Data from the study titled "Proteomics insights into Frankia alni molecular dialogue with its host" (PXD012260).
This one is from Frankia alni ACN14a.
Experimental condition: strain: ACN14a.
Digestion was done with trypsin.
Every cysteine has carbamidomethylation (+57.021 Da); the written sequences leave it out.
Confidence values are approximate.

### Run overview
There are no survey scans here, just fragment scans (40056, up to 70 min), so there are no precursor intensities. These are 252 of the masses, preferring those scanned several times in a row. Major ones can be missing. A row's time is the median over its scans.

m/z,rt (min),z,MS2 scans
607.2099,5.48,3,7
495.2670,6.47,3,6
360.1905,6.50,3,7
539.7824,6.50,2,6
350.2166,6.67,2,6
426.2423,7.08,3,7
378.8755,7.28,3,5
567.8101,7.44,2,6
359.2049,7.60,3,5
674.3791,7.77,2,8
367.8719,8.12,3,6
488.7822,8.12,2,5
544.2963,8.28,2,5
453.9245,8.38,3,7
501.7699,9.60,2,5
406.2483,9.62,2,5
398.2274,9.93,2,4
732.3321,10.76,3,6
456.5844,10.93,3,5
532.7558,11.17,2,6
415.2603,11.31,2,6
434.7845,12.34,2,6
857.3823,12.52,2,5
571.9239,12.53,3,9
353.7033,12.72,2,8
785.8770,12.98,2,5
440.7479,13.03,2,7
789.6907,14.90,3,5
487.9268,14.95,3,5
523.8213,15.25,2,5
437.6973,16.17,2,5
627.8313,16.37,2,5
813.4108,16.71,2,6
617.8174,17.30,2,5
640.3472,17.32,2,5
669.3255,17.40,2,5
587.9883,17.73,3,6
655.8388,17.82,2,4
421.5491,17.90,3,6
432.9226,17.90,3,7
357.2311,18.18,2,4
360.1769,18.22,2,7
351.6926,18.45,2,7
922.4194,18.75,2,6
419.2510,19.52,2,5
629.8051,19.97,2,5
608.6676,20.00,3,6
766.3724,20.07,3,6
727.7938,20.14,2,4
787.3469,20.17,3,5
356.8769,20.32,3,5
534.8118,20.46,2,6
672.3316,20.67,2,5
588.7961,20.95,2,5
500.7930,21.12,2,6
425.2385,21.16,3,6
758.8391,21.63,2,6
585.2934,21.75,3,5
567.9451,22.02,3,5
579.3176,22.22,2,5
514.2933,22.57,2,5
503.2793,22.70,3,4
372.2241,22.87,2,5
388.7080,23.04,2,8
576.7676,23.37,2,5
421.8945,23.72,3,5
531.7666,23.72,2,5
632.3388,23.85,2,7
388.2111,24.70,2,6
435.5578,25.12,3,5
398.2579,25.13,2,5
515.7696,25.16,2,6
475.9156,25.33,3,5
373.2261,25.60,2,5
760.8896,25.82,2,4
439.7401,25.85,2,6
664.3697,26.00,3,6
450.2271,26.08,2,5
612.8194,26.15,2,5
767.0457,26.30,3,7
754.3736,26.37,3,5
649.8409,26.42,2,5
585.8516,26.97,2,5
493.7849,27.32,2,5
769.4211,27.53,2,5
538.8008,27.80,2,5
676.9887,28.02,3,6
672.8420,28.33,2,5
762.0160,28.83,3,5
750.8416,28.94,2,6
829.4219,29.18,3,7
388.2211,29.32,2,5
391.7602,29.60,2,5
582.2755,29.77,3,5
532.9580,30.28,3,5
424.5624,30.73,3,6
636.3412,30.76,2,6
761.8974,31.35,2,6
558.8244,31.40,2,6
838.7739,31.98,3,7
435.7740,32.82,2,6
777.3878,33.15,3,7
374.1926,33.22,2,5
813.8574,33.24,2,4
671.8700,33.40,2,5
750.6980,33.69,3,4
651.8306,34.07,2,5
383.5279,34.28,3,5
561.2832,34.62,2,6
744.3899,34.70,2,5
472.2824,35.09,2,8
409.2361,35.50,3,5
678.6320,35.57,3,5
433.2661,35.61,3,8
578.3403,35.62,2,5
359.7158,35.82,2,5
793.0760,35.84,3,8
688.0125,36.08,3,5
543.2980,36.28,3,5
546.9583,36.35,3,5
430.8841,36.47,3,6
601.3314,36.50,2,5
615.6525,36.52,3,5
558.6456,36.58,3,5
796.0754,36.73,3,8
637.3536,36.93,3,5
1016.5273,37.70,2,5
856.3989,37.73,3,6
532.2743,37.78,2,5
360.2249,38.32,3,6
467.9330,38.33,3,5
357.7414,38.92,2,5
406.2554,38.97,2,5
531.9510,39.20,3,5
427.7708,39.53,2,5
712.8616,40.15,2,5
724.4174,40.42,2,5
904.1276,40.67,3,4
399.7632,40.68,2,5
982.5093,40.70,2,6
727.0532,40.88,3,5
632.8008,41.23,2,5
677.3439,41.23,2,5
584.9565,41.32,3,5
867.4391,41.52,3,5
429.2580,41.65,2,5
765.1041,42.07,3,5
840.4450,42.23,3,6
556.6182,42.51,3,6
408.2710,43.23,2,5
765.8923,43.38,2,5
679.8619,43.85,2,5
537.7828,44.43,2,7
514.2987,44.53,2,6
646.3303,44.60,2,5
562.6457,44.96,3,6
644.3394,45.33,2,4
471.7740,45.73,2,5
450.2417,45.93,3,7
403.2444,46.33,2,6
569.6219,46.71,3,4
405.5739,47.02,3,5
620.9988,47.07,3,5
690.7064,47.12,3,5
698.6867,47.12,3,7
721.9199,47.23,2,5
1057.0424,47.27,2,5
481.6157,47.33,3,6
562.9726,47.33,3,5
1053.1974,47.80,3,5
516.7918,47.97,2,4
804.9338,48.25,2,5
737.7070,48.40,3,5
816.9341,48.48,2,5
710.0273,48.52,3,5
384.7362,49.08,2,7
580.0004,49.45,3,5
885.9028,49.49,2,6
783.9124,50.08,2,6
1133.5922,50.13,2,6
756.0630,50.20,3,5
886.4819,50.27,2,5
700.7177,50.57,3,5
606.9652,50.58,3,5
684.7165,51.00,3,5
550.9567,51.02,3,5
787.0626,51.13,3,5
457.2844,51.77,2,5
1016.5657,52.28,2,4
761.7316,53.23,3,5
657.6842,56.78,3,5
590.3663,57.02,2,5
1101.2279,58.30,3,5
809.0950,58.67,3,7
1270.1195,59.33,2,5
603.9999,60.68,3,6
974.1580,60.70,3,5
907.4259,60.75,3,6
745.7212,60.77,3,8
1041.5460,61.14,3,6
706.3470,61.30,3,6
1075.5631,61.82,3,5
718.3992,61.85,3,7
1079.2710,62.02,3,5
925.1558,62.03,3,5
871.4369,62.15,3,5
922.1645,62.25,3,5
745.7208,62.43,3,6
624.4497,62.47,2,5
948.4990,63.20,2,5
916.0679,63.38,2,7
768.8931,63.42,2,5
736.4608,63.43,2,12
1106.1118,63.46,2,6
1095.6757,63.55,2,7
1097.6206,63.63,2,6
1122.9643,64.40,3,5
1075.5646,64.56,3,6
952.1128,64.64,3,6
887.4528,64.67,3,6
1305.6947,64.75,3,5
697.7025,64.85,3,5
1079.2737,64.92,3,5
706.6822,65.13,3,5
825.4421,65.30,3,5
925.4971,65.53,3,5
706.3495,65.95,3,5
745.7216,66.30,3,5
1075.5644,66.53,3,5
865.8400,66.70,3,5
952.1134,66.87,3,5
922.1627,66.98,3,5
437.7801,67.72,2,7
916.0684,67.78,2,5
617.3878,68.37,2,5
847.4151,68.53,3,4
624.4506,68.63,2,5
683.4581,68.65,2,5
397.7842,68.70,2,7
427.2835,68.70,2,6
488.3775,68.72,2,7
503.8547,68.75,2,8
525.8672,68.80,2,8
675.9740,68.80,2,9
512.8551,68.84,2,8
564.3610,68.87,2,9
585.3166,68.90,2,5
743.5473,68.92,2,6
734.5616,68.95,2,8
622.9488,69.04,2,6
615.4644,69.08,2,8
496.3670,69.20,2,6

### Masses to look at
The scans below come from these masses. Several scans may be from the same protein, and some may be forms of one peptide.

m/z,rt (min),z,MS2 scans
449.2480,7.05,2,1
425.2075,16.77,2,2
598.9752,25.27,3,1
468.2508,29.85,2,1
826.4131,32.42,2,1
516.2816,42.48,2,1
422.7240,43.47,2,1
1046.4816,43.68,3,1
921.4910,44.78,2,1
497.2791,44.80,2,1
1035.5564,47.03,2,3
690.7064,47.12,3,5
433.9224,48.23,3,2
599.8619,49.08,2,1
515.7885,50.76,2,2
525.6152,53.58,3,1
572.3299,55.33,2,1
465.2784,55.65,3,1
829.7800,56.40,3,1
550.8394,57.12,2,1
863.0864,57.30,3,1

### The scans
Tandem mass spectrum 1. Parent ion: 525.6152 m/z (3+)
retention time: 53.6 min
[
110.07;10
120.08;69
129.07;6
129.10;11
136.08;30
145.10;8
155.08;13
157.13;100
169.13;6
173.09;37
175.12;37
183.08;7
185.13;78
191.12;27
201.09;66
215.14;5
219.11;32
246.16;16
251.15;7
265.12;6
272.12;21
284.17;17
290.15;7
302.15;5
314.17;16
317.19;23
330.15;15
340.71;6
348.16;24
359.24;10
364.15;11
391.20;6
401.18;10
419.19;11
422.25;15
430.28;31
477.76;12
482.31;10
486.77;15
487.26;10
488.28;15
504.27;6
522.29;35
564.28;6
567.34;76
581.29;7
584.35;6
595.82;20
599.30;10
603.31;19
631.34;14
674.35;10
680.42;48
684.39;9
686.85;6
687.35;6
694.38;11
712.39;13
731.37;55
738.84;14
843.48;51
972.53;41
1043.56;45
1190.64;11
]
Ranking:
1. LAEAFAEYIHLAAR [confident]
From: Methionine synthase (metH, Q0RU92)
Peak identities:
110.07 → immonium H
120.08 → immonium F
136.08 → immonium Y
157.13 → a2
173.09 → int AE-CO
175.12 → y1
183.08 → int AE-H2O
185.13 → b2
191.12 → int AF-CO
201.09 → int AE
219.11 → int AF
246.16 → y2
251.15 → int IH
272.12 → int AEA
284.17 → y5++
290.15 → int AFA
314.17 → b3
317.19 → y3
330.15 → int EAF-H2O
340.71 → y6++
348.16 → int EAF
364.15 → int AEY
419.19 → int AEAF
422.25 → y7++
430.28 → y4
477.76 → y8-H2O++
486.77 → y8++
522.29 → y9++
564.28 → b10-H2O++
567.34 → y5
595.82 → y10++
603.31 → b6
631.34 → y11++
680.42 → y6
686.85 → y12-H2O++
687.35 → y12-NH3++
843.48 → y7
972.53 → y8
1043.56 → y9

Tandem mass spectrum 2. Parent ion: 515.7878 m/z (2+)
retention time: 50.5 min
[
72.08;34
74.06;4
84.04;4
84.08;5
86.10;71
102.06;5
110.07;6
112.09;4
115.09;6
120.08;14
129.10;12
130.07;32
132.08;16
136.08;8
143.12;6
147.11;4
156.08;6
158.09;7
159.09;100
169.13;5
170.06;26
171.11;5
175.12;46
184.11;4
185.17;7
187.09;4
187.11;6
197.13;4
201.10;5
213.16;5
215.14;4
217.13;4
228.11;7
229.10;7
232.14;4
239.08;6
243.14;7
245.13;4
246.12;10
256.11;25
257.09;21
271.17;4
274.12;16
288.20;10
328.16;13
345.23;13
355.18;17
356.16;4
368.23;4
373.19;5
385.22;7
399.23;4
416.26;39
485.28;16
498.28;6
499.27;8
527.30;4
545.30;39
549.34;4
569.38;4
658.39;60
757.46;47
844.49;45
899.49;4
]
Ranking:
1. WSVLEAGLR [confident]
From: Methionine synthase (metH, Q0RU92)
Peak identities:
72.08 → immonium V
84.04 → immonium E-H2O
86.10 → immonium L/I
102.06 → immonium E
112.09 → immonium R-NH3
143.12 → int GL-CO
158.09 → y1-NH3
159.09 → immonium W
171.11 → int GL
175.12 → y1
185.17 → int VL-CO
187.11 → int SV
213.16 → int VL
246.12 → a2
256.11 → b2-H2O
271.17 → y2-NH3
274.12 → b2
288.20 → y2
345.23 → y3
355.18 → b3-H2O
373.19 → b3
399.23 → y4-NH3
416.26 → y4
527.30 → y5-H2O
545.30 → y5
658.39 → y6
757.46 → y7
844.49 → y8

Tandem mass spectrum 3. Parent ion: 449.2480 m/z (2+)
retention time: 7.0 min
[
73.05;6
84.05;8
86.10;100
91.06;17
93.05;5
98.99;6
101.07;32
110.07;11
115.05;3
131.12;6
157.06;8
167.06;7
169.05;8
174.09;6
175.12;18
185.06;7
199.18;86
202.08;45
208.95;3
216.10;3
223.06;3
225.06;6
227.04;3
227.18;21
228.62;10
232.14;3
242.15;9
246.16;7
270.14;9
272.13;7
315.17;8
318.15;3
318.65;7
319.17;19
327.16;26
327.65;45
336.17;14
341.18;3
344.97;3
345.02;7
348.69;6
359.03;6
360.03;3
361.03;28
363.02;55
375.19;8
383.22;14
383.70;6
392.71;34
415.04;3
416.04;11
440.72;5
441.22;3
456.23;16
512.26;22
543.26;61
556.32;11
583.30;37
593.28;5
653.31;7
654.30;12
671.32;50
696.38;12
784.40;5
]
Ranking:
1. LLQSHSGR [confident]
From: Uncharacterized protein (FRAAL5638, Q0RE41)
Peak identities:
84.05 → immonium Q-NH3
86.10 → immonium L/I
101.07 → immonium Q
110.07 → immonium H
175.12 → y1
199.18 → a2
216.10 → int QS
227.18 → b2
228.62 → y4++
232.14 → y2
242.15 → int LQ
272.13 → y5++
319.17 → y3
327.16 → y6-H2O++
327.65 → y6-NH3++
336.17 → y6++
383.70 → y7-H2O++
392.71 → y7++
456.23 → y4
543.26 → y5
653.31 → y6-H2O
654.30 → y6-NH3
671.32 → y6
784.40 → y7

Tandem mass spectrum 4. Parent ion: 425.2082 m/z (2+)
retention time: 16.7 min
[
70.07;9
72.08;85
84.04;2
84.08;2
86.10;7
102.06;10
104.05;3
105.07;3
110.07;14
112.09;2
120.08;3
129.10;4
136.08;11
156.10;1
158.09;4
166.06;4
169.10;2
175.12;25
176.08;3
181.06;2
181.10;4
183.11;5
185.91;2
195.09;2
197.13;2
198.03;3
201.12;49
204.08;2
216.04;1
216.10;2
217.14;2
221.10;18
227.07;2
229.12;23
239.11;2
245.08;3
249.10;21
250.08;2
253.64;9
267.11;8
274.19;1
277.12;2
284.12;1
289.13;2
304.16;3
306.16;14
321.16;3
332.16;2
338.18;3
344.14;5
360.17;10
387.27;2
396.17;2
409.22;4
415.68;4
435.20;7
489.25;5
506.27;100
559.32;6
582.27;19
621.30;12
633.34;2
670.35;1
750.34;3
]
Ranking:
1. VEDPAYR [confident]
From: Methionine synthase (metH, Q0RU92)
Peak identities:
70.07 → immonium P
72.08 → immonium V
84.04 → immonium E-H2O
102.06 → immonium E
112.09 → immonium R-NH3
136.08 → immonium Y
158.09 → y1-NH3
169.10 → int PA
175.12 → y1
201.12 → a2
227.07 → int ED-H2O
229.12 → b2
245.08 → int ED
253.64 → y4++
284.12 → int DPA
321.16 → y2-NH3
332.16 → int PAY
338.18 → y2
344.14 → b3
409.22 → y3
489.25 → y4-NH3
506.27 → y4
621.30 → y5
750.34 → y6

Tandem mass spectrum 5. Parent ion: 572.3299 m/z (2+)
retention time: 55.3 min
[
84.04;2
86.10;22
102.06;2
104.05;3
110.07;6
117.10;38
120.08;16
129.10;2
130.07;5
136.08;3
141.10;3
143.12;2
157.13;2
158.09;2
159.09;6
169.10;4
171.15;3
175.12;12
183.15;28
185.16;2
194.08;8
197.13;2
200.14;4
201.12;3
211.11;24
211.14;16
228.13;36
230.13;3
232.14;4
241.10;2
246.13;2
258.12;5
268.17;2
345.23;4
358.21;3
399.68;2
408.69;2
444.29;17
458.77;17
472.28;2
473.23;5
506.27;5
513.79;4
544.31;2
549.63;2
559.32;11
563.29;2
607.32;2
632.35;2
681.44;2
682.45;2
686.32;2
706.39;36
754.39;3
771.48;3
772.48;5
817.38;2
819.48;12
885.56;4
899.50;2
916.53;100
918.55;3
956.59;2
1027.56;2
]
Ranking:
1. VQPLFDVLGR [confident]
From: Dehydrogenase (FRAAL1509, Q0RQK9)
Peak identities:
84.04 → immonium Q-NH3
86.10 → immonium L/I
120.08 → immonium F
158.09 → y1-NH3
175.12 → y1
183.15 → int PL-CO
200.14 → a2
211.11 → b2-NH3
211.14 → int PL
228.13 → b2
232.14 → y2
345.23 → y3
358.21 → int PLF
444.29 → y4
458.77 → y8++
513.79 → y9-H2O++
559.32 → y5
706.39 → y6
819.48 → y7
899.50 → y8-NH3
916.53 → y8
1027.56 → y9-NH3

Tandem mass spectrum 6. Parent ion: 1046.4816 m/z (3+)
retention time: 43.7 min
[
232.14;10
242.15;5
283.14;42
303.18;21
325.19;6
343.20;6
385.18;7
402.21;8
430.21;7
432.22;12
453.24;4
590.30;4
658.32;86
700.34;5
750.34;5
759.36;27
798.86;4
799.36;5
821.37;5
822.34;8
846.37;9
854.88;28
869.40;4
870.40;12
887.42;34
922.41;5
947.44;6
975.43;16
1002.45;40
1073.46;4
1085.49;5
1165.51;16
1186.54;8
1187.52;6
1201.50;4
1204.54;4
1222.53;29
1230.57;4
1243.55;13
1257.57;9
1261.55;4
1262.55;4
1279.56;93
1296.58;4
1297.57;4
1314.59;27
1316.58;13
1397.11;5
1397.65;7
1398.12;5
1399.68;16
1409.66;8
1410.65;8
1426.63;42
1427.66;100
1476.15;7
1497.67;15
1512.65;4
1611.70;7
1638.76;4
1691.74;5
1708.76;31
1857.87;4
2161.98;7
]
Ranking:
1. IAGTYTACHPNAGLPNAFGGYDQTPEEAGR via the M+2 peak [confident]
From: Methionine synthase (metH, Q0RU92)
Peak identities:
232.14 → y2
242.15 → b3
283.14 → int PNA
303.18 → y3
325.19 → b4-H2O
343.20 → b4
430.21 → int PNAF
432.22 → y4
453.24 → int PNAGL
658.32 → y6
759.36 → y7
846.37 → y16-NH3++
854.88 → y16++
869.40 → y8-H2O
870.40 → y8-NH3
887.42 → y8
947.44 → a9
975.43 → b9
1002.45 → y9
1165.51 → y10
1186.54 → b11
1222.53 → y11
1230.57 → b24-H2O++
1257.57 → b12
1261.55 → y12-H2O
1262.55 → y12-NH3
1279.56 → y12
1296.58 → b13-H2O
1297.57 → b13-NH3
1314.59 → b13
1397.11 → y26++
1399.68 → a14
1409.66 → b14-H2O
1410.65 → b14-NH3
1426.63 → y13
1427.66 → b14
1476.15 → y28++
1497.67 → y14
1611.70 → y15
1638.76 → b16
1691.74 → y16-NH3
1708.76 → y16

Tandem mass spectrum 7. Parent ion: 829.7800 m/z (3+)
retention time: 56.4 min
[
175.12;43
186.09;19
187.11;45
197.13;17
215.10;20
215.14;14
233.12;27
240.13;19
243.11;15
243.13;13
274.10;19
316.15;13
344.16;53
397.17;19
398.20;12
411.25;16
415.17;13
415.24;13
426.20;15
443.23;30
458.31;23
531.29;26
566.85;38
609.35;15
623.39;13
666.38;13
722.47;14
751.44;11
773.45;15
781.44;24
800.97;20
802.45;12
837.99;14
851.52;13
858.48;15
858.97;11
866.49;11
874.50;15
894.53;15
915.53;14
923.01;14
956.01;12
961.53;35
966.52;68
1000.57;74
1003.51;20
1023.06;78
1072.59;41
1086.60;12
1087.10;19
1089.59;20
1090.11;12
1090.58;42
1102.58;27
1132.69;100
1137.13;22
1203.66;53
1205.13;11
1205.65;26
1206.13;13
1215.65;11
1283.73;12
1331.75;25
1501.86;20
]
Ranking:
1. DVTGDPDLLNLTRPDIILDVHR [fairly confident]
From: Methionine synthase (metH, Q0RU92)
Peak identities:
175.12 → y1
187.11 → a2
215.10 → b2
316.15 → b3
411.25 → y3
781.44 → y13++
837.99 → y14++
894.53 → y15++
1000.57 → y17++
1086.60 → y19++
1087.10 → y19++ 13C
1137.13 → y20++

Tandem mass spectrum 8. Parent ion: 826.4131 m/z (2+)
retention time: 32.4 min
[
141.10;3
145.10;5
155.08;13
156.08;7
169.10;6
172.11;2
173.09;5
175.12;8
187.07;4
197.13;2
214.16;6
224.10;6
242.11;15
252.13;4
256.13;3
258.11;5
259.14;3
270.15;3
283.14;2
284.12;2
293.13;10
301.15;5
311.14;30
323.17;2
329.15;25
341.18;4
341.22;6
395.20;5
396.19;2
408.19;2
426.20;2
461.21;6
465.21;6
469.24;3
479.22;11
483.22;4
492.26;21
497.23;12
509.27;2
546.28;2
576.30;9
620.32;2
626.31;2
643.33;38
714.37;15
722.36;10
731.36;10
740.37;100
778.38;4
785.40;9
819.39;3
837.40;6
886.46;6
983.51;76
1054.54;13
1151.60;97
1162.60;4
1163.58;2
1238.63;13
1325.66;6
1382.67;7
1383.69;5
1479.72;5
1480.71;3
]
Ranking: none found

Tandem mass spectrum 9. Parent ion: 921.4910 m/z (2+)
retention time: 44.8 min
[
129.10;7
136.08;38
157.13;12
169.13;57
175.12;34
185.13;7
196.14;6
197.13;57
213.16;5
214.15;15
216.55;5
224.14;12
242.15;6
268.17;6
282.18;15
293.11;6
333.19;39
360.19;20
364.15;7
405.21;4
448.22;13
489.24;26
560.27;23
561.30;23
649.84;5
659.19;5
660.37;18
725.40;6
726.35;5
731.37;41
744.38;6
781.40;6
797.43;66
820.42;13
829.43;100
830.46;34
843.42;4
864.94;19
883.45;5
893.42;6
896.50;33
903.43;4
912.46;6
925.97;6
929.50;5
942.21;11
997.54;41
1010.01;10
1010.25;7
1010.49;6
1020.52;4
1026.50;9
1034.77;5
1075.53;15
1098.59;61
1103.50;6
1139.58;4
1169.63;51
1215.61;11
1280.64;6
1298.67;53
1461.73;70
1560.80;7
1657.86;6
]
Ranking:
1. IAPVYEATTVHVLDASR [confident]
From: Methionine synthase (metH, Q0RU92)
Peak identities:
136.08 → immonium Y
157.13 → a2
169.13 → int PV-CO
175.12 → y1
185.13 → b2
197.13 → int PV
213.16 → int VL
268.17 → int APV
282.18 → b3
293.11 → int YE
333.19 → y3
364.15 → int YEA
448.22 → y4
489.24 → int PVYE
560.27 → int PVYEA
561.30 → y5
649.84 → y12++
660.37 → y6
731.37 → y13++
797.43 → y7
820.42 → y15-H2O++
829.43 → y15++
864.94 → y16++
896.50 → y8
997.54 → y9
1098.59 → y10
1169.63 → y11
1298.67 → y12
1461.73 → y13
1560.80 → y14
1657.86 → y15

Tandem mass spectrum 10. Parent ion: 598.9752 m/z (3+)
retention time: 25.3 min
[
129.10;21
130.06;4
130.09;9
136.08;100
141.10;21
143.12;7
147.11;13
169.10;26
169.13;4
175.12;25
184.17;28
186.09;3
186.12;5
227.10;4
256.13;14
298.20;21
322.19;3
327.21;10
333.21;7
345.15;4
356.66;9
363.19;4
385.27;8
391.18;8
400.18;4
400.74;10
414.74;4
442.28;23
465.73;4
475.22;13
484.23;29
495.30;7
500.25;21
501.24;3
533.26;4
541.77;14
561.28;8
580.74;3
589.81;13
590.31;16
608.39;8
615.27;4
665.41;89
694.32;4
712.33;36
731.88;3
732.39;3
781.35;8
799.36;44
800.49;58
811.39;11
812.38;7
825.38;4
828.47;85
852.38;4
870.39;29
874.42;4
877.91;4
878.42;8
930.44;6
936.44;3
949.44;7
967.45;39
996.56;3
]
Ranking:
1. GIRPALGYPASPDHSEK [confident]
From: Methionine synthase (metH, Q0RU92)
Peak identities:
129.10 → y1-H2O
130.09 → y1-NH3
136.08 → immonium Y
141.10 → int PA-CO
143.12 → a2
147.11 → y1
169.10 → int PA
256.13 → int PAS
327.21 → b3
333.21 → b7++
356.66 → y6++
363.19 → y3
391.18 → y7-H2O++
400.18 → y7++
414.74 → b8++
475.22 → y9-H2O++
484.23 → y9++
495.30 → b5
500.25 → y4
608.39 → b6
615.27 → y5
665.41 → b7
694.32 → y6-H2O
712.33 → y6
781.35 → y7-H2O
799.36 → y7
828.47 → b8
852.38 → y8-H2O
870.39 → y8
949.44 → y9-H2O
967.45 → y9
996.56 → b10

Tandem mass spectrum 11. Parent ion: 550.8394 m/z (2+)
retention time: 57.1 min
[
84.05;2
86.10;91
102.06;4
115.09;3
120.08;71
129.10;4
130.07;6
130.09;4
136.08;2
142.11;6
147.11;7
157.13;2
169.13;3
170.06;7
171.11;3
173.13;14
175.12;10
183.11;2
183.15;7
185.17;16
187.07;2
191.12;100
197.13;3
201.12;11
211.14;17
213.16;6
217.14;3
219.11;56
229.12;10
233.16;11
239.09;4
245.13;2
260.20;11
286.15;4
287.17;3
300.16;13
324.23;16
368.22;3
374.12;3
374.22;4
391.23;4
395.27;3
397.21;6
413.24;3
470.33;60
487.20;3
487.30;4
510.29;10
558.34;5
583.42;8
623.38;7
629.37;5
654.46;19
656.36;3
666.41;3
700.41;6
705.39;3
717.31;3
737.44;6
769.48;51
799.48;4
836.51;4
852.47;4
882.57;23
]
Ranking:
1. AFIDALPLIK [confident]
From: Methionine synthase (metH, Q0RU92)
Peak identities:
86.10 → immonium L/I
120.08 → immonium F
129.10 → y1-H2O
130.09 → y1-NH3
147.11 → y1
183.15 → int LP-CO
187.07 → int DA
191.12 → a2
201.12 → int ID-CO
211.14 → int LP
219.11 → b2
229.12 → int ID
260.20 → y2
300.16 → int IDA
324.23 → int LPL
395.27 → int ALPL
397.21 → int DALP
413.24 → int IDAL
470.33 → y4
583.42 → y5
654.46 → y6
769.48 → y7
882.57 → y8
Likely also present: VSGAVELPVVAAALAQR, 3+, precursor 550.99. Ions: y1 175.12, y3 374.22, y4 487.30, y5 558.34, y6 629.37, b7 656.36, y7 700.41, y8 799.48

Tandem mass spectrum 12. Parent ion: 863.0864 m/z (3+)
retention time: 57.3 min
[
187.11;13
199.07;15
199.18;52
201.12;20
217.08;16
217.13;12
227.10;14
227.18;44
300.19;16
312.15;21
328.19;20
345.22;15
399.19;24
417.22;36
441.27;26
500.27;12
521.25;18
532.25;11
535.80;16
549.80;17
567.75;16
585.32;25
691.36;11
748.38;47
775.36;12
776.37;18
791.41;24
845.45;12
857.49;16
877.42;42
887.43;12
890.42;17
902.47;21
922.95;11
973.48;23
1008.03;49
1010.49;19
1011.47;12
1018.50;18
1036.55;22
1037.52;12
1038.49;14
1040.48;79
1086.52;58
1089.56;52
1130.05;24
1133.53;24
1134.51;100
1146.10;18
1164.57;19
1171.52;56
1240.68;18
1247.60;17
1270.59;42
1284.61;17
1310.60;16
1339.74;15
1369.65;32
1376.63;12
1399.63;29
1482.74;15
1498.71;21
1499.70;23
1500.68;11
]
Ranking:
1. TRFSGLEPFEIGEDTGFVMIGER [tentative]
From: Methionine synthase (metH, Q0RU92), if the peptide is right
Peak identities:
417.22 → y7-H2O++
532.25 → b5-NH3
791.41 → b7
890.42 → y16-NH3++
1011.47 → y18-NH3++
1018.50 → b9-NH3
1133.53 → b21-H2O++
1164.57 → b10
1310.60 → y12
Likely also present: LIVDLMYEGGISQMR, 2+, precursor 862.94. Ions: b2 227.18, b4 441.27, y4 521.25, y7 748.38, y8 877.42, y9 1040.48, y10 1171.52, y11 1284.61, y12 1399.63, y13 1498.71

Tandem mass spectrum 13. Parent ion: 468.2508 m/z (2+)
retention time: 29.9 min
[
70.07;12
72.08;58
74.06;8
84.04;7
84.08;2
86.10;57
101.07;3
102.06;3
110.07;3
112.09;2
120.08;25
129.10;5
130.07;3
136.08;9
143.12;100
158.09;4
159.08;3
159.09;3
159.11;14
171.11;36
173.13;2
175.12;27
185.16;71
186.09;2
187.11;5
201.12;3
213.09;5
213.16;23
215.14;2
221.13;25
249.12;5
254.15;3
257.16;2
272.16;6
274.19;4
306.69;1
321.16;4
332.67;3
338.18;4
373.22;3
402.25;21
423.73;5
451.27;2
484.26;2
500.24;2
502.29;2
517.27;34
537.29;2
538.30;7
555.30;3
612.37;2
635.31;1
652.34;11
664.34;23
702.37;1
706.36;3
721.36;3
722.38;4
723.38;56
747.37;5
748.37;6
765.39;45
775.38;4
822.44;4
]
Ranking:
1. AVTFDQVR [confident]
From: Methionine synthase (metH, Q0RU92)
Peak identities:
72.08 → immonium V
74.06 → immonium T
84.04 → immonium Q-NH3
101.07 → immonium Q
112.09 → immonium R-NH3
120.08 → immonium F
143.12 → a2
158.09 → y1-NH3
171.11 → b2
173.13 → int VT-CO
175.12 → y1
201.12 → int VT
221.13 → int TF-CO
249.12 → int TF
254.15 → b3-H2O
257.16 → y2-NH3
272.16 → b3
274.19 → y2
332.67 → y5++
402.25 → y3
423.73 → y7-H2O++
500.24 → y4-NH3
517.27 → y4
664.34 → y5
747.37 → y6-H2O
765.39 → y6

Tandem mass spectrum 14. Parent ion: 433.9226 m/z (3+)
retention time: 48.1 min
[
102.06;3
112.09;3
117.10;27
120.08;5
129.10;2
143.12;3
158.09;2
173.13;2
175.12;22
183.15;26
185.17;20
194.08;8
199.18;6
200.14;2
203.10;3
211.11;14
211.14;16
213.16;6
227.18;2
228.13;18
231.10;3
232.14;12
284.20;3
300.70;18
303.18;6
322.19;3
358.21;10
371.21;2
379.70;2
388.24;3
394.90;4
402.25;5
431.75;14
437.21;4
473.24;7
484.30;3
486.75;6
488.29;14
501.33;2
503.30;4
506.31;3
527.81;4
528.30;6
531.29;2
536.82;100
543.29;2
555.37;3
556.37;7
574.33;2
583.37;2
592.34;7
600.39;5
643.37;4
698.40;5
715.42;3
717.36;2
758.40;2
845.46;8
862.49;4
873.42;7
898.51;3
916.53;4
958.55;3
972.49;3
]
Against scan 5, the neutral mass is about 156.10 Da heavier. Shared peaks include scan 5's b2 and y1. Moved by the same mass: that scan's y2 to 388.24 (y3 here), y3 to 501.33 (y4 here), y4 to 600.39 (y5 here), y5 to 715.42 (y6 here), y6 to 862.49 (y7 here).
Ranking:
1. VQPLFDVLGRR [confident]
From: Dehydrogenase (FRAAL1509, Q0RQK9)
Peak identities:
112.09 → immonium R-NH3
120.08 → immonium F
158.09 → y1-NH3
175.12 → y1
183.15 → int PL-CO
200.14 → a2
211.11 → b2-NH3
211.14 → int PL
228.13 → b2
300.70 → y5++
358.21 → y6++
371.21 → y3-NH3
388.24 → y3
431.75 → y7++
473.24 → int PLFD
484.30 → y4-NH3
488.29 → y8++
501.33 → y4
527.81 → y9-H2O++
528.30 → y9-NH3++
536.82 → y9++
583.37 → y5-NH3
592.34 → y10-NH3++
600.39 → y5
698.40 → y6-NH3
715.42 → y6
845.46 → y7-NH3
862.49 → y7
958.55 → y8-NH3
Likely also present: VLIVDDHALFR, 3+, precursor 433.25. Ions: b2 213.16, y2 322.19, y4 506.31, y5 643.37, y6 758.40, y7 873.42, y8 972.49

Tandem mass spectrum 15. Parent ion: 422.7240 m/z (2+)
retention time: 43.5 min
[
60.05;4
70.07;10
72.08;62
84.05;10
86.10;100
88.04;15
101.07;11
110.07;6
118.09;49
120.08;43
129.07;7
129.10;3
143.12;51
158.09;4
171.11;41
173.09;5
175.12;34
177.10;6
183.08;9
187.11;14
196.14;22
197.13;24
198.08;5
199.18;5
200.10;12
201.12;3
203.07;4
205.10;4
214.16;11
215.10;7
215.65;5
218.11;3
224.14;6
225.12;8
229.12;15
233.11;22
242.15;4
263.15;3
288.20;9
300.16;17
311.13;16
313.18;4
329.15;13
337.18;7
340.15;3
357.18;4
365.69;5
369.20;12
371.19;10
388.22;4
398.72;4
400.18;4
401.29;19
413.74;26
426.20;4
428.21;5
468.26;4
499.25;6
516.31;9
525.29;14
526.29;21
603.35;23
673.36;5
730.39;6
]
Ranking:
1. AVEAQLDV [confident]
From: Uncharacterized protein (FRAAL5638, Q0RE41)
Peak identities:
72.08 → immonium V
84.05 → immonium E-H2O
86.10 → immonium L/I
88.04 → immonium D
101.07 → immonium Q
118.09 → y1
143.12 → a2
171.11 → b2
200.10 → int AQ
201.12 → int VE-CO
214.16 → int QL-CO
215.10 → y2-H2O
229.12 → int VE
233.11 → y2
242.15 → int QL
300.16 → b3
311.13 → int EAQ-H2O
329.15 → int EAQ
357.18 → int QLD
371.19 → b4
428.21 → int VEAQ
499.25 → b5

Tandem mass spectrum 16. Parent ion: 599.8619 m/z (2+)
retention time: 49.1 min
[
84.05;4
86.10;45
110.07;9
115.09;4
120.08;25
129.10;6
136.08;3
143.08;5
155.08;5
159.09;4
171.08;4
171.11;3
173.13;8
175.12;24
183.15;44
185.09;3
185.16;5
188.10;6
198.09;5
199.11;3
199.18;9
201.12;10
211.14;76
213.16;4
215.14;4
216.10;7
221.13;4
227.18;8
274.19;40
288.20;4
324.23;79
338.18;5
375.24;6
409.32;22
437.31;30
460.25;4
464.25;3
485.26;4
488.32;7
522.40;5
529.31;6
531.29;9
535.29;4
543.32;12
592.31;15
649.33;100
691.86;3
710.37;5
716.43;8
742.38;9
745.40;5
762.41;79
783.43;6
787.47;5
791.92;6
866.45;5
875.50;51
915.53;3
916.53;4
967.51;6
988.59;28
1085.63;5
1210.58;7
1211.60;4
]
Ranking:
1. LPLLIGGATTSR [confident]
From: Methionine synthase (metH, Q0RU92)
Peak identities:
86.10 → immonium L/I
171.11 → int IG
175.12 → y1
183.15 → a2
199.18 → int LL-CO
211.14 → b2
227.18 → int LL
324.23 → b3
409.32 → a4
437.31 → b4
464.25 → y4
535.29 → y5
543.32 → y11++
592.31 → y6
649.33 → y7
762.41 → y8
875.50 → y9
988.59 → y10
1085.63 → y11

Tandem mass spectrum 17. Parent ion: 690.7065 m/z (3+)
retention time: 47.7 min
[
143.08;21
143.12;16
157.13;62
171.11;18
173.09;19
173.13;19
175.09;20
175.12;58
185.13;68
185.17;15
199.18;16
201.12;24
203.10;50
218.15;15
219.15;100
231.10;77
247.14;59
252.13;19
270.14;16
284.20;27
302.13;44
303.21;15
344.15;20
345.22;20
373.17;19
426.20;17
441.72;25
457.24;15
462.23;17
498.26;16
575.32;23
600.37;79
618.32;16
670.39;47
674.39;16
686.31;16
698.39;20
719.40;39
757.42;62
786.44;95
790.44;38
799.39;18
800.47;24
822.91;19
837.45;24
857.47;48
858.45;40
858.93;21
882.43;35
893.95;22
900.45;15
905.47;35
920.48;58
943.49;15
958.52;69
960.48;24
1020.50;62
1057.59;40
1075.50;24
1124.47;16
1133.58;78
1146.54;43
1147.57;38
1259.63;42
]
Ranking:
1. TEAAAAGNLTIVTAGEPATIAK [confident]
From: Dehydrogenase (FRAAL1509, Q0RQK9)
Peak identities:
201.12 → y2-NH3
203.10 → a2
218.15 → y2
231.10 → b2
252.13 → int PAT-H2O
270.14 → int PAT
302.13 → b3
373.17 → b4
426.20 → b5-H2O
600.37 → y6
686.31 → b8
786.44 → y8
799.39 → b9
857.47 → y9
882.43 → b10-H2O
900.45 → b10
958.52 → y10
1057.59 → y11
Likely also present: AIVAAGGSAIIADLNDERGEK, 3+, precursor 690.70. Ions: b2 185.13, b3 284.20, y5 618.32, b9 698.39, y9 1075.50, y10 1146.54, y11 1259.63

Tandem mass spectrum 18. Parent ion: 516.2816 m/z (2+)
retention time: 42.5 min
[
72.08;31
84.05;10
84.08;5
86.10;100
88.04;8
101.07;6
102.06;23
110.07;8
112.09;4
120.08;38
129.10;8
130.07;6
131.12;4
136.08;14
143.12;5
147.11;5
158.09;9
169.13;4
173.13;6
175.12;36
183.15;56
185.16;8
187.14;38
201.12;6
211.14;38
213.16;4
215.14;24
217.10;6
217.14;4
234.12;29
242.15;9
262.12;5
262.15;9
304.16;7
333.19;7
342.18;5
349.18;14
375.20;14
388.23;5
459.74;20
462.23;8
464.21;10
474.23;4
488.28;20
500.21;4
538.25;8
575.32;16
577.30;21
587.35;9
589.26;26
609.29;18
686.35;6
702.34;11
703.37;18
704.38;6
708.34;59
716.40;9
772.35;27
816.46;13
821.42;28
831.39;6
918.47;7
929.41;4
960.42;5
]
Ranking:
1. LPIMIDSSR [confident]
From: Methionine synthase (metH, Q0RU92)
Peak identities:
86.10 → immonium L/I
88.04 → immonium D
112.09 → immonium R-NH3
158.09 → y1-NH3
175.12 → y1
183.15 → a2
211.14 → b2
262.15 → y2
349.18 → y3
459.74 → y8++
464.21 → y4
577.30 → y5
708.34 → y6
821.42 → y7
918.47 → y8
Likely also present: TLIQLAESR, 2+, precursor 515.80. Ions: b2 215.14, y4 462.23, y5 575.32, y6 703.37, y7 816.46

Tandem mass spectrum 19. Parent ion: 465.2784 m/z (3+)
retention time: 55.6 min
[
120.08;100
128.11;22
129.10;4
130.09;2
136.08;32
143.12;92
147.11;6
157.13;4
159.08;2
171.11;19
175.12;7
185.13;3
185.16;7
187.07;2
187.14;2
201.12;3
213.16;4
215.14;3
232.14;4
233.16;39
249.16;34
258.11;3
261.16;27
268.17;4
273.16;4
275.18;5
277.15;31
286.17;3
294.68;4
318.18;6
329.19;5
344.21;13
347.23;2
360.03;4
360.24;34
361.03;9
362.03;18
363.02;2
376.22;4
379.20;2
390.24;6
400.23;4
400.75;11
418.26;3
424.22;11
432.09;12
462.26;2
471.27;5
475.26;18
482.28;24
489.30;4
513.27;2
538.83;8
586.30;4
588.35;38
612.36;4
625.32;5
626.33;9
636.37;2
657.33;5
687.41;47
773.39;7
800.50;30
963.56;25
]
Ranking:
1. GLFLYLVLDKGR [confident]
From: Uncharacterized protein (FRAAL5638, Q0RE41)
Peak identities:
120.08 → immonium F
136.08 → immonium Y
143.12 → a2
171.11 → b2
175.12 → y1
185.16 → int LV-CO
213.16 → int LV
232.14 → y2
233.16 → int LF-CO
249.16 → int LY-CO
261.16 → int LF
277.15 → int LY
294.68 → y5++
318.18 → b3
344.21 → y6++
360.24 → y3
376.22 → int YLV
390.24 → int LYL
400.75 → y7++
424.22 → int FLY
475.26 → y4
482.28 → y8++
489.30 → int LYLV
538.83 → y9++
588.35 → y5
612.36 → y10++
687.41 → y6
800.50 → y7
963.56 → y8

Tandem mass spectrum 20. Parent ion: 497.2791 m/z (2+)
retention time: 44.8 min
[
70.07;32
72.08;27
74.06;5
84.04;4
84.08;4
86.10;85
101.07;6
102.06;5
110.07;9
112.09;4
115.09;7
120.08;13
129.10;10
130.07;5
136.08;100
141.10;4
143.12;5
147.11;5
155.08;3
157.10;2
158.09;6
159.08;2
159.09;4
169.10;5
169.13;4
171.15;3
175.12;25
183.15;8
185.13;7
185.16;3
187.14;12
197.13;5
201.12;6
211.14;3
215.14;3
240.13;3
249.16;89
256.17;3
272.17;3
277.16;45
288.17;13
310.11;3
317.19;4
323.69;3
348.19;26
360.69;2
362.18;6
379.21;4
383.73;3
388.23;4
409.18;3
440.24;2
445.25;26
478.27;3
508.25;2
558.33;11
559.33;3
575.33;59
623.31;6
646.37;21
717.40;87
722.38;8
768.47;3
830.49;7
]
Ranking:
1. YLAAPVFGR [confident]
From: Dehydrogenase (FRAAL1509, Q0RQK9)
Peak identities:
70.07 → immonium P
72.08 → immonium V
86.10 → immonium L/I
112.09 → immonium R-NH3
120.08 → immonium F
136.08 → immonium Y
141.10 → int AP-CO
158.09 → y1-NH3
169.10 → int AP
169.13 → int PV-CO
175.12 → y1
185.13 → int LA
197.13 → int PV
240.13 → int AAP
249.16 → a2
256.17 → int LAA
277.16 → b2
288.17 → y5++
323.69 → y6++
348.19 → b3
362.18 → y3-NH3
379.21 → y3
478.27 → y4
575.33 → y5
646.37 → y6
717.40 → y7
830.49 → y8

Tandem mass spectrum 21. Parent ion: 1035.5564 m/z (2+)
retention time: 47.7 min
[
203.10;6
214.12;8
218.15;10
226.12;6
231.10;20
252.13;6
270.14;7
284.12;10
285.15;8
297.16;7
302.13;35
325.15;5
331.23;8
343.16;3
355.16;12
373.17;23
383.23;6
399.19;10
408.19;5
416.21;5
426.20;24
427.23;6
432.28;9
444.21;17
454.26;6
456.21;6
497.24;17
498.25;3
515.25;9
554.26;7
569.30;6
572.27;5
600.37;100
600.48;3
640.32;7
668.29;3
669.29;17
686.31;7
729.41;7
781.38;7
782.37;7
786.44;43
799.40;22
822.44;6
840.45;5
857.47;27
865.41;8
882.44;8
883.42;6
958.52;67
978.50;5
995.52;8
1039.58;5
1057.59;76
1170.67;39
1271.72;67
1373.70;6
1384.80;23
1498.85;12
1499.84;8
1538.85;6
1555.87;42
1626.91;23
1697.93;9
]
Same neutral mass as scan 17, at another charge and at about the same time. The peaks in common include scan 17's b8, b9, y2, y6, y8, y9, y10 and y11.
Ranking:
1. TEAAAAGNLTIVTAGEPATIAK [confident]
From: Dehydrogenase (FRAAL1509, Q0RQK9)
Peak identities:
203.10 → a2
214.12 → int AAA
218.15 → y2
231.10 → b2
252.13 → int PAT-H2O
270.14 → int PAT
284.12 → b3-H2O
285.15 → int GNL
302.13 → b3
331.23 → y3
343.16 → int EAAA
355.16 → b4-H2O
373.17 → b4
383.23 → int PATI
399.19 → int EPAT
416.21 → a5
426.20 → b5-H2O
432.28 → y4
444.21 → b5
454.26 → int PATIA
497.24 → b6-H2O
515.25 → b6
554.26 → b7-H2O
572.27 → b7
600.37 → y6
668.29 → b8-H2O
669.29 → b8-NH3
686.31 → b8
729.41 → y7
781.38 → b9-H2O
782.37 → b9-NH3
786.44 → y8
799.40 → b9
840.45 → y9-NH3
857.47 → y9
882.44 → b10-H2O
883.42 → b10-NH3
958.52 → y10
995.52 → b11-H2O
1039.58 → y11-H2O
1057.59 → y11
1170.67 → y12
1271.72 → y13
1384.80 → y14
1498.85 → y15
1538.85 → y16-NH3
1555.87 → y16
1626.91 → y17
1697.93 → y18

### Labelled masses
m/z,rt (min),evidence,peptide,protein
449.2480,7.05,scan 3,LLQSHSGR,Uncharacterized protein (Q0RE41)
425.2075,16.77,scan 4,VEDPAYR,metH
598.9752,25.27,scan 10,GIRPALGYPASPDHSEK,metH
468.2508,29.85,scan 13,AVTFDQVR,metH
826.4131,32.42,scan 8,not assigned,-
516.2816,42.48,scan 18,LPIMIDSSR,metH
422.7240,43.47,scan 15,AVEAQLDV,Uncharacterized protein (Q0RE41)
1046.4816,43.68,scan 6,IAGTYTACHPNAGLPNAFGGYDQTPEEAGR via the M+2 peak,metH
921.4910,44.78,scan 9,IAPVYEATTVHVLDASR,metH
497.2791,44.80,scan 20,YLAAPVFGR,Dehydrogenase (Q0RQK9)
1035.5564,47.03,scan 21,TEAAAAGNLTIVTAGEPATIAK,Dehydrogenase (Q0RQK9)
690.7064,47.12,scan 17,TEAAAAGNLTIVTAGEPATIAK,Dehydrogenase (Q0RQK9)
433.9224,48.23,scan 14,VQPLFDVLGRR,Dehydrogenase (Q0RQK9)
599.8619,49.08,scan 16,LPLLIGGATTSR,metH
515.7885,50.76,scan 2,WSVLEAGLR,metH
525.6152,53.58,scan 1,LAEAFAEYIHLAAR,metH
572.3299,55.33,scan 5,VQPLFDVLGR,Dehydrogenase (Q0RQK9)
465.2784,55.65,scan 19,GLFLYLVLDKGR,Uncharacterized protein (Q0RE41)
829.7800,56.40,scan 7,DVTGDPDLLNLTRPDIILDVHR,metH
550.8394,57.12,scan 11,AFIDALPLIK,metH
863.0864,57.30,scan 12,TRFSGLEPFEIGEDTGFVMIGER (uncertain),"metH, if the peptide is right"

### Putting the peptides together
- Scans 1, 2, 4, 6, 7, 9, 10, 11, 13, 16 and 18: 11 peptides of Methionine synthase (metH, Q0RU92). These scans cover residues 33-54, 125-139, 239-268, 404-421, 516-525, 813-824, 831-847, 1071-1084 and 1106-1122 of its 1200 residues. Scan 12 may belong here too.
- Scans 3, 15 and 19: 3 peptides of Uncharacterized protein (FRAAL5638, Q0RE41). These scans cover residues 74-93 and 105-112 of its 112 residues.
- Scans 5, 14, 17, 20 and 21: 4 peptides of Dehydrogenase (FRAAL1509, Q0RQK9). These scans cover residues 112-153 of its 290 residues.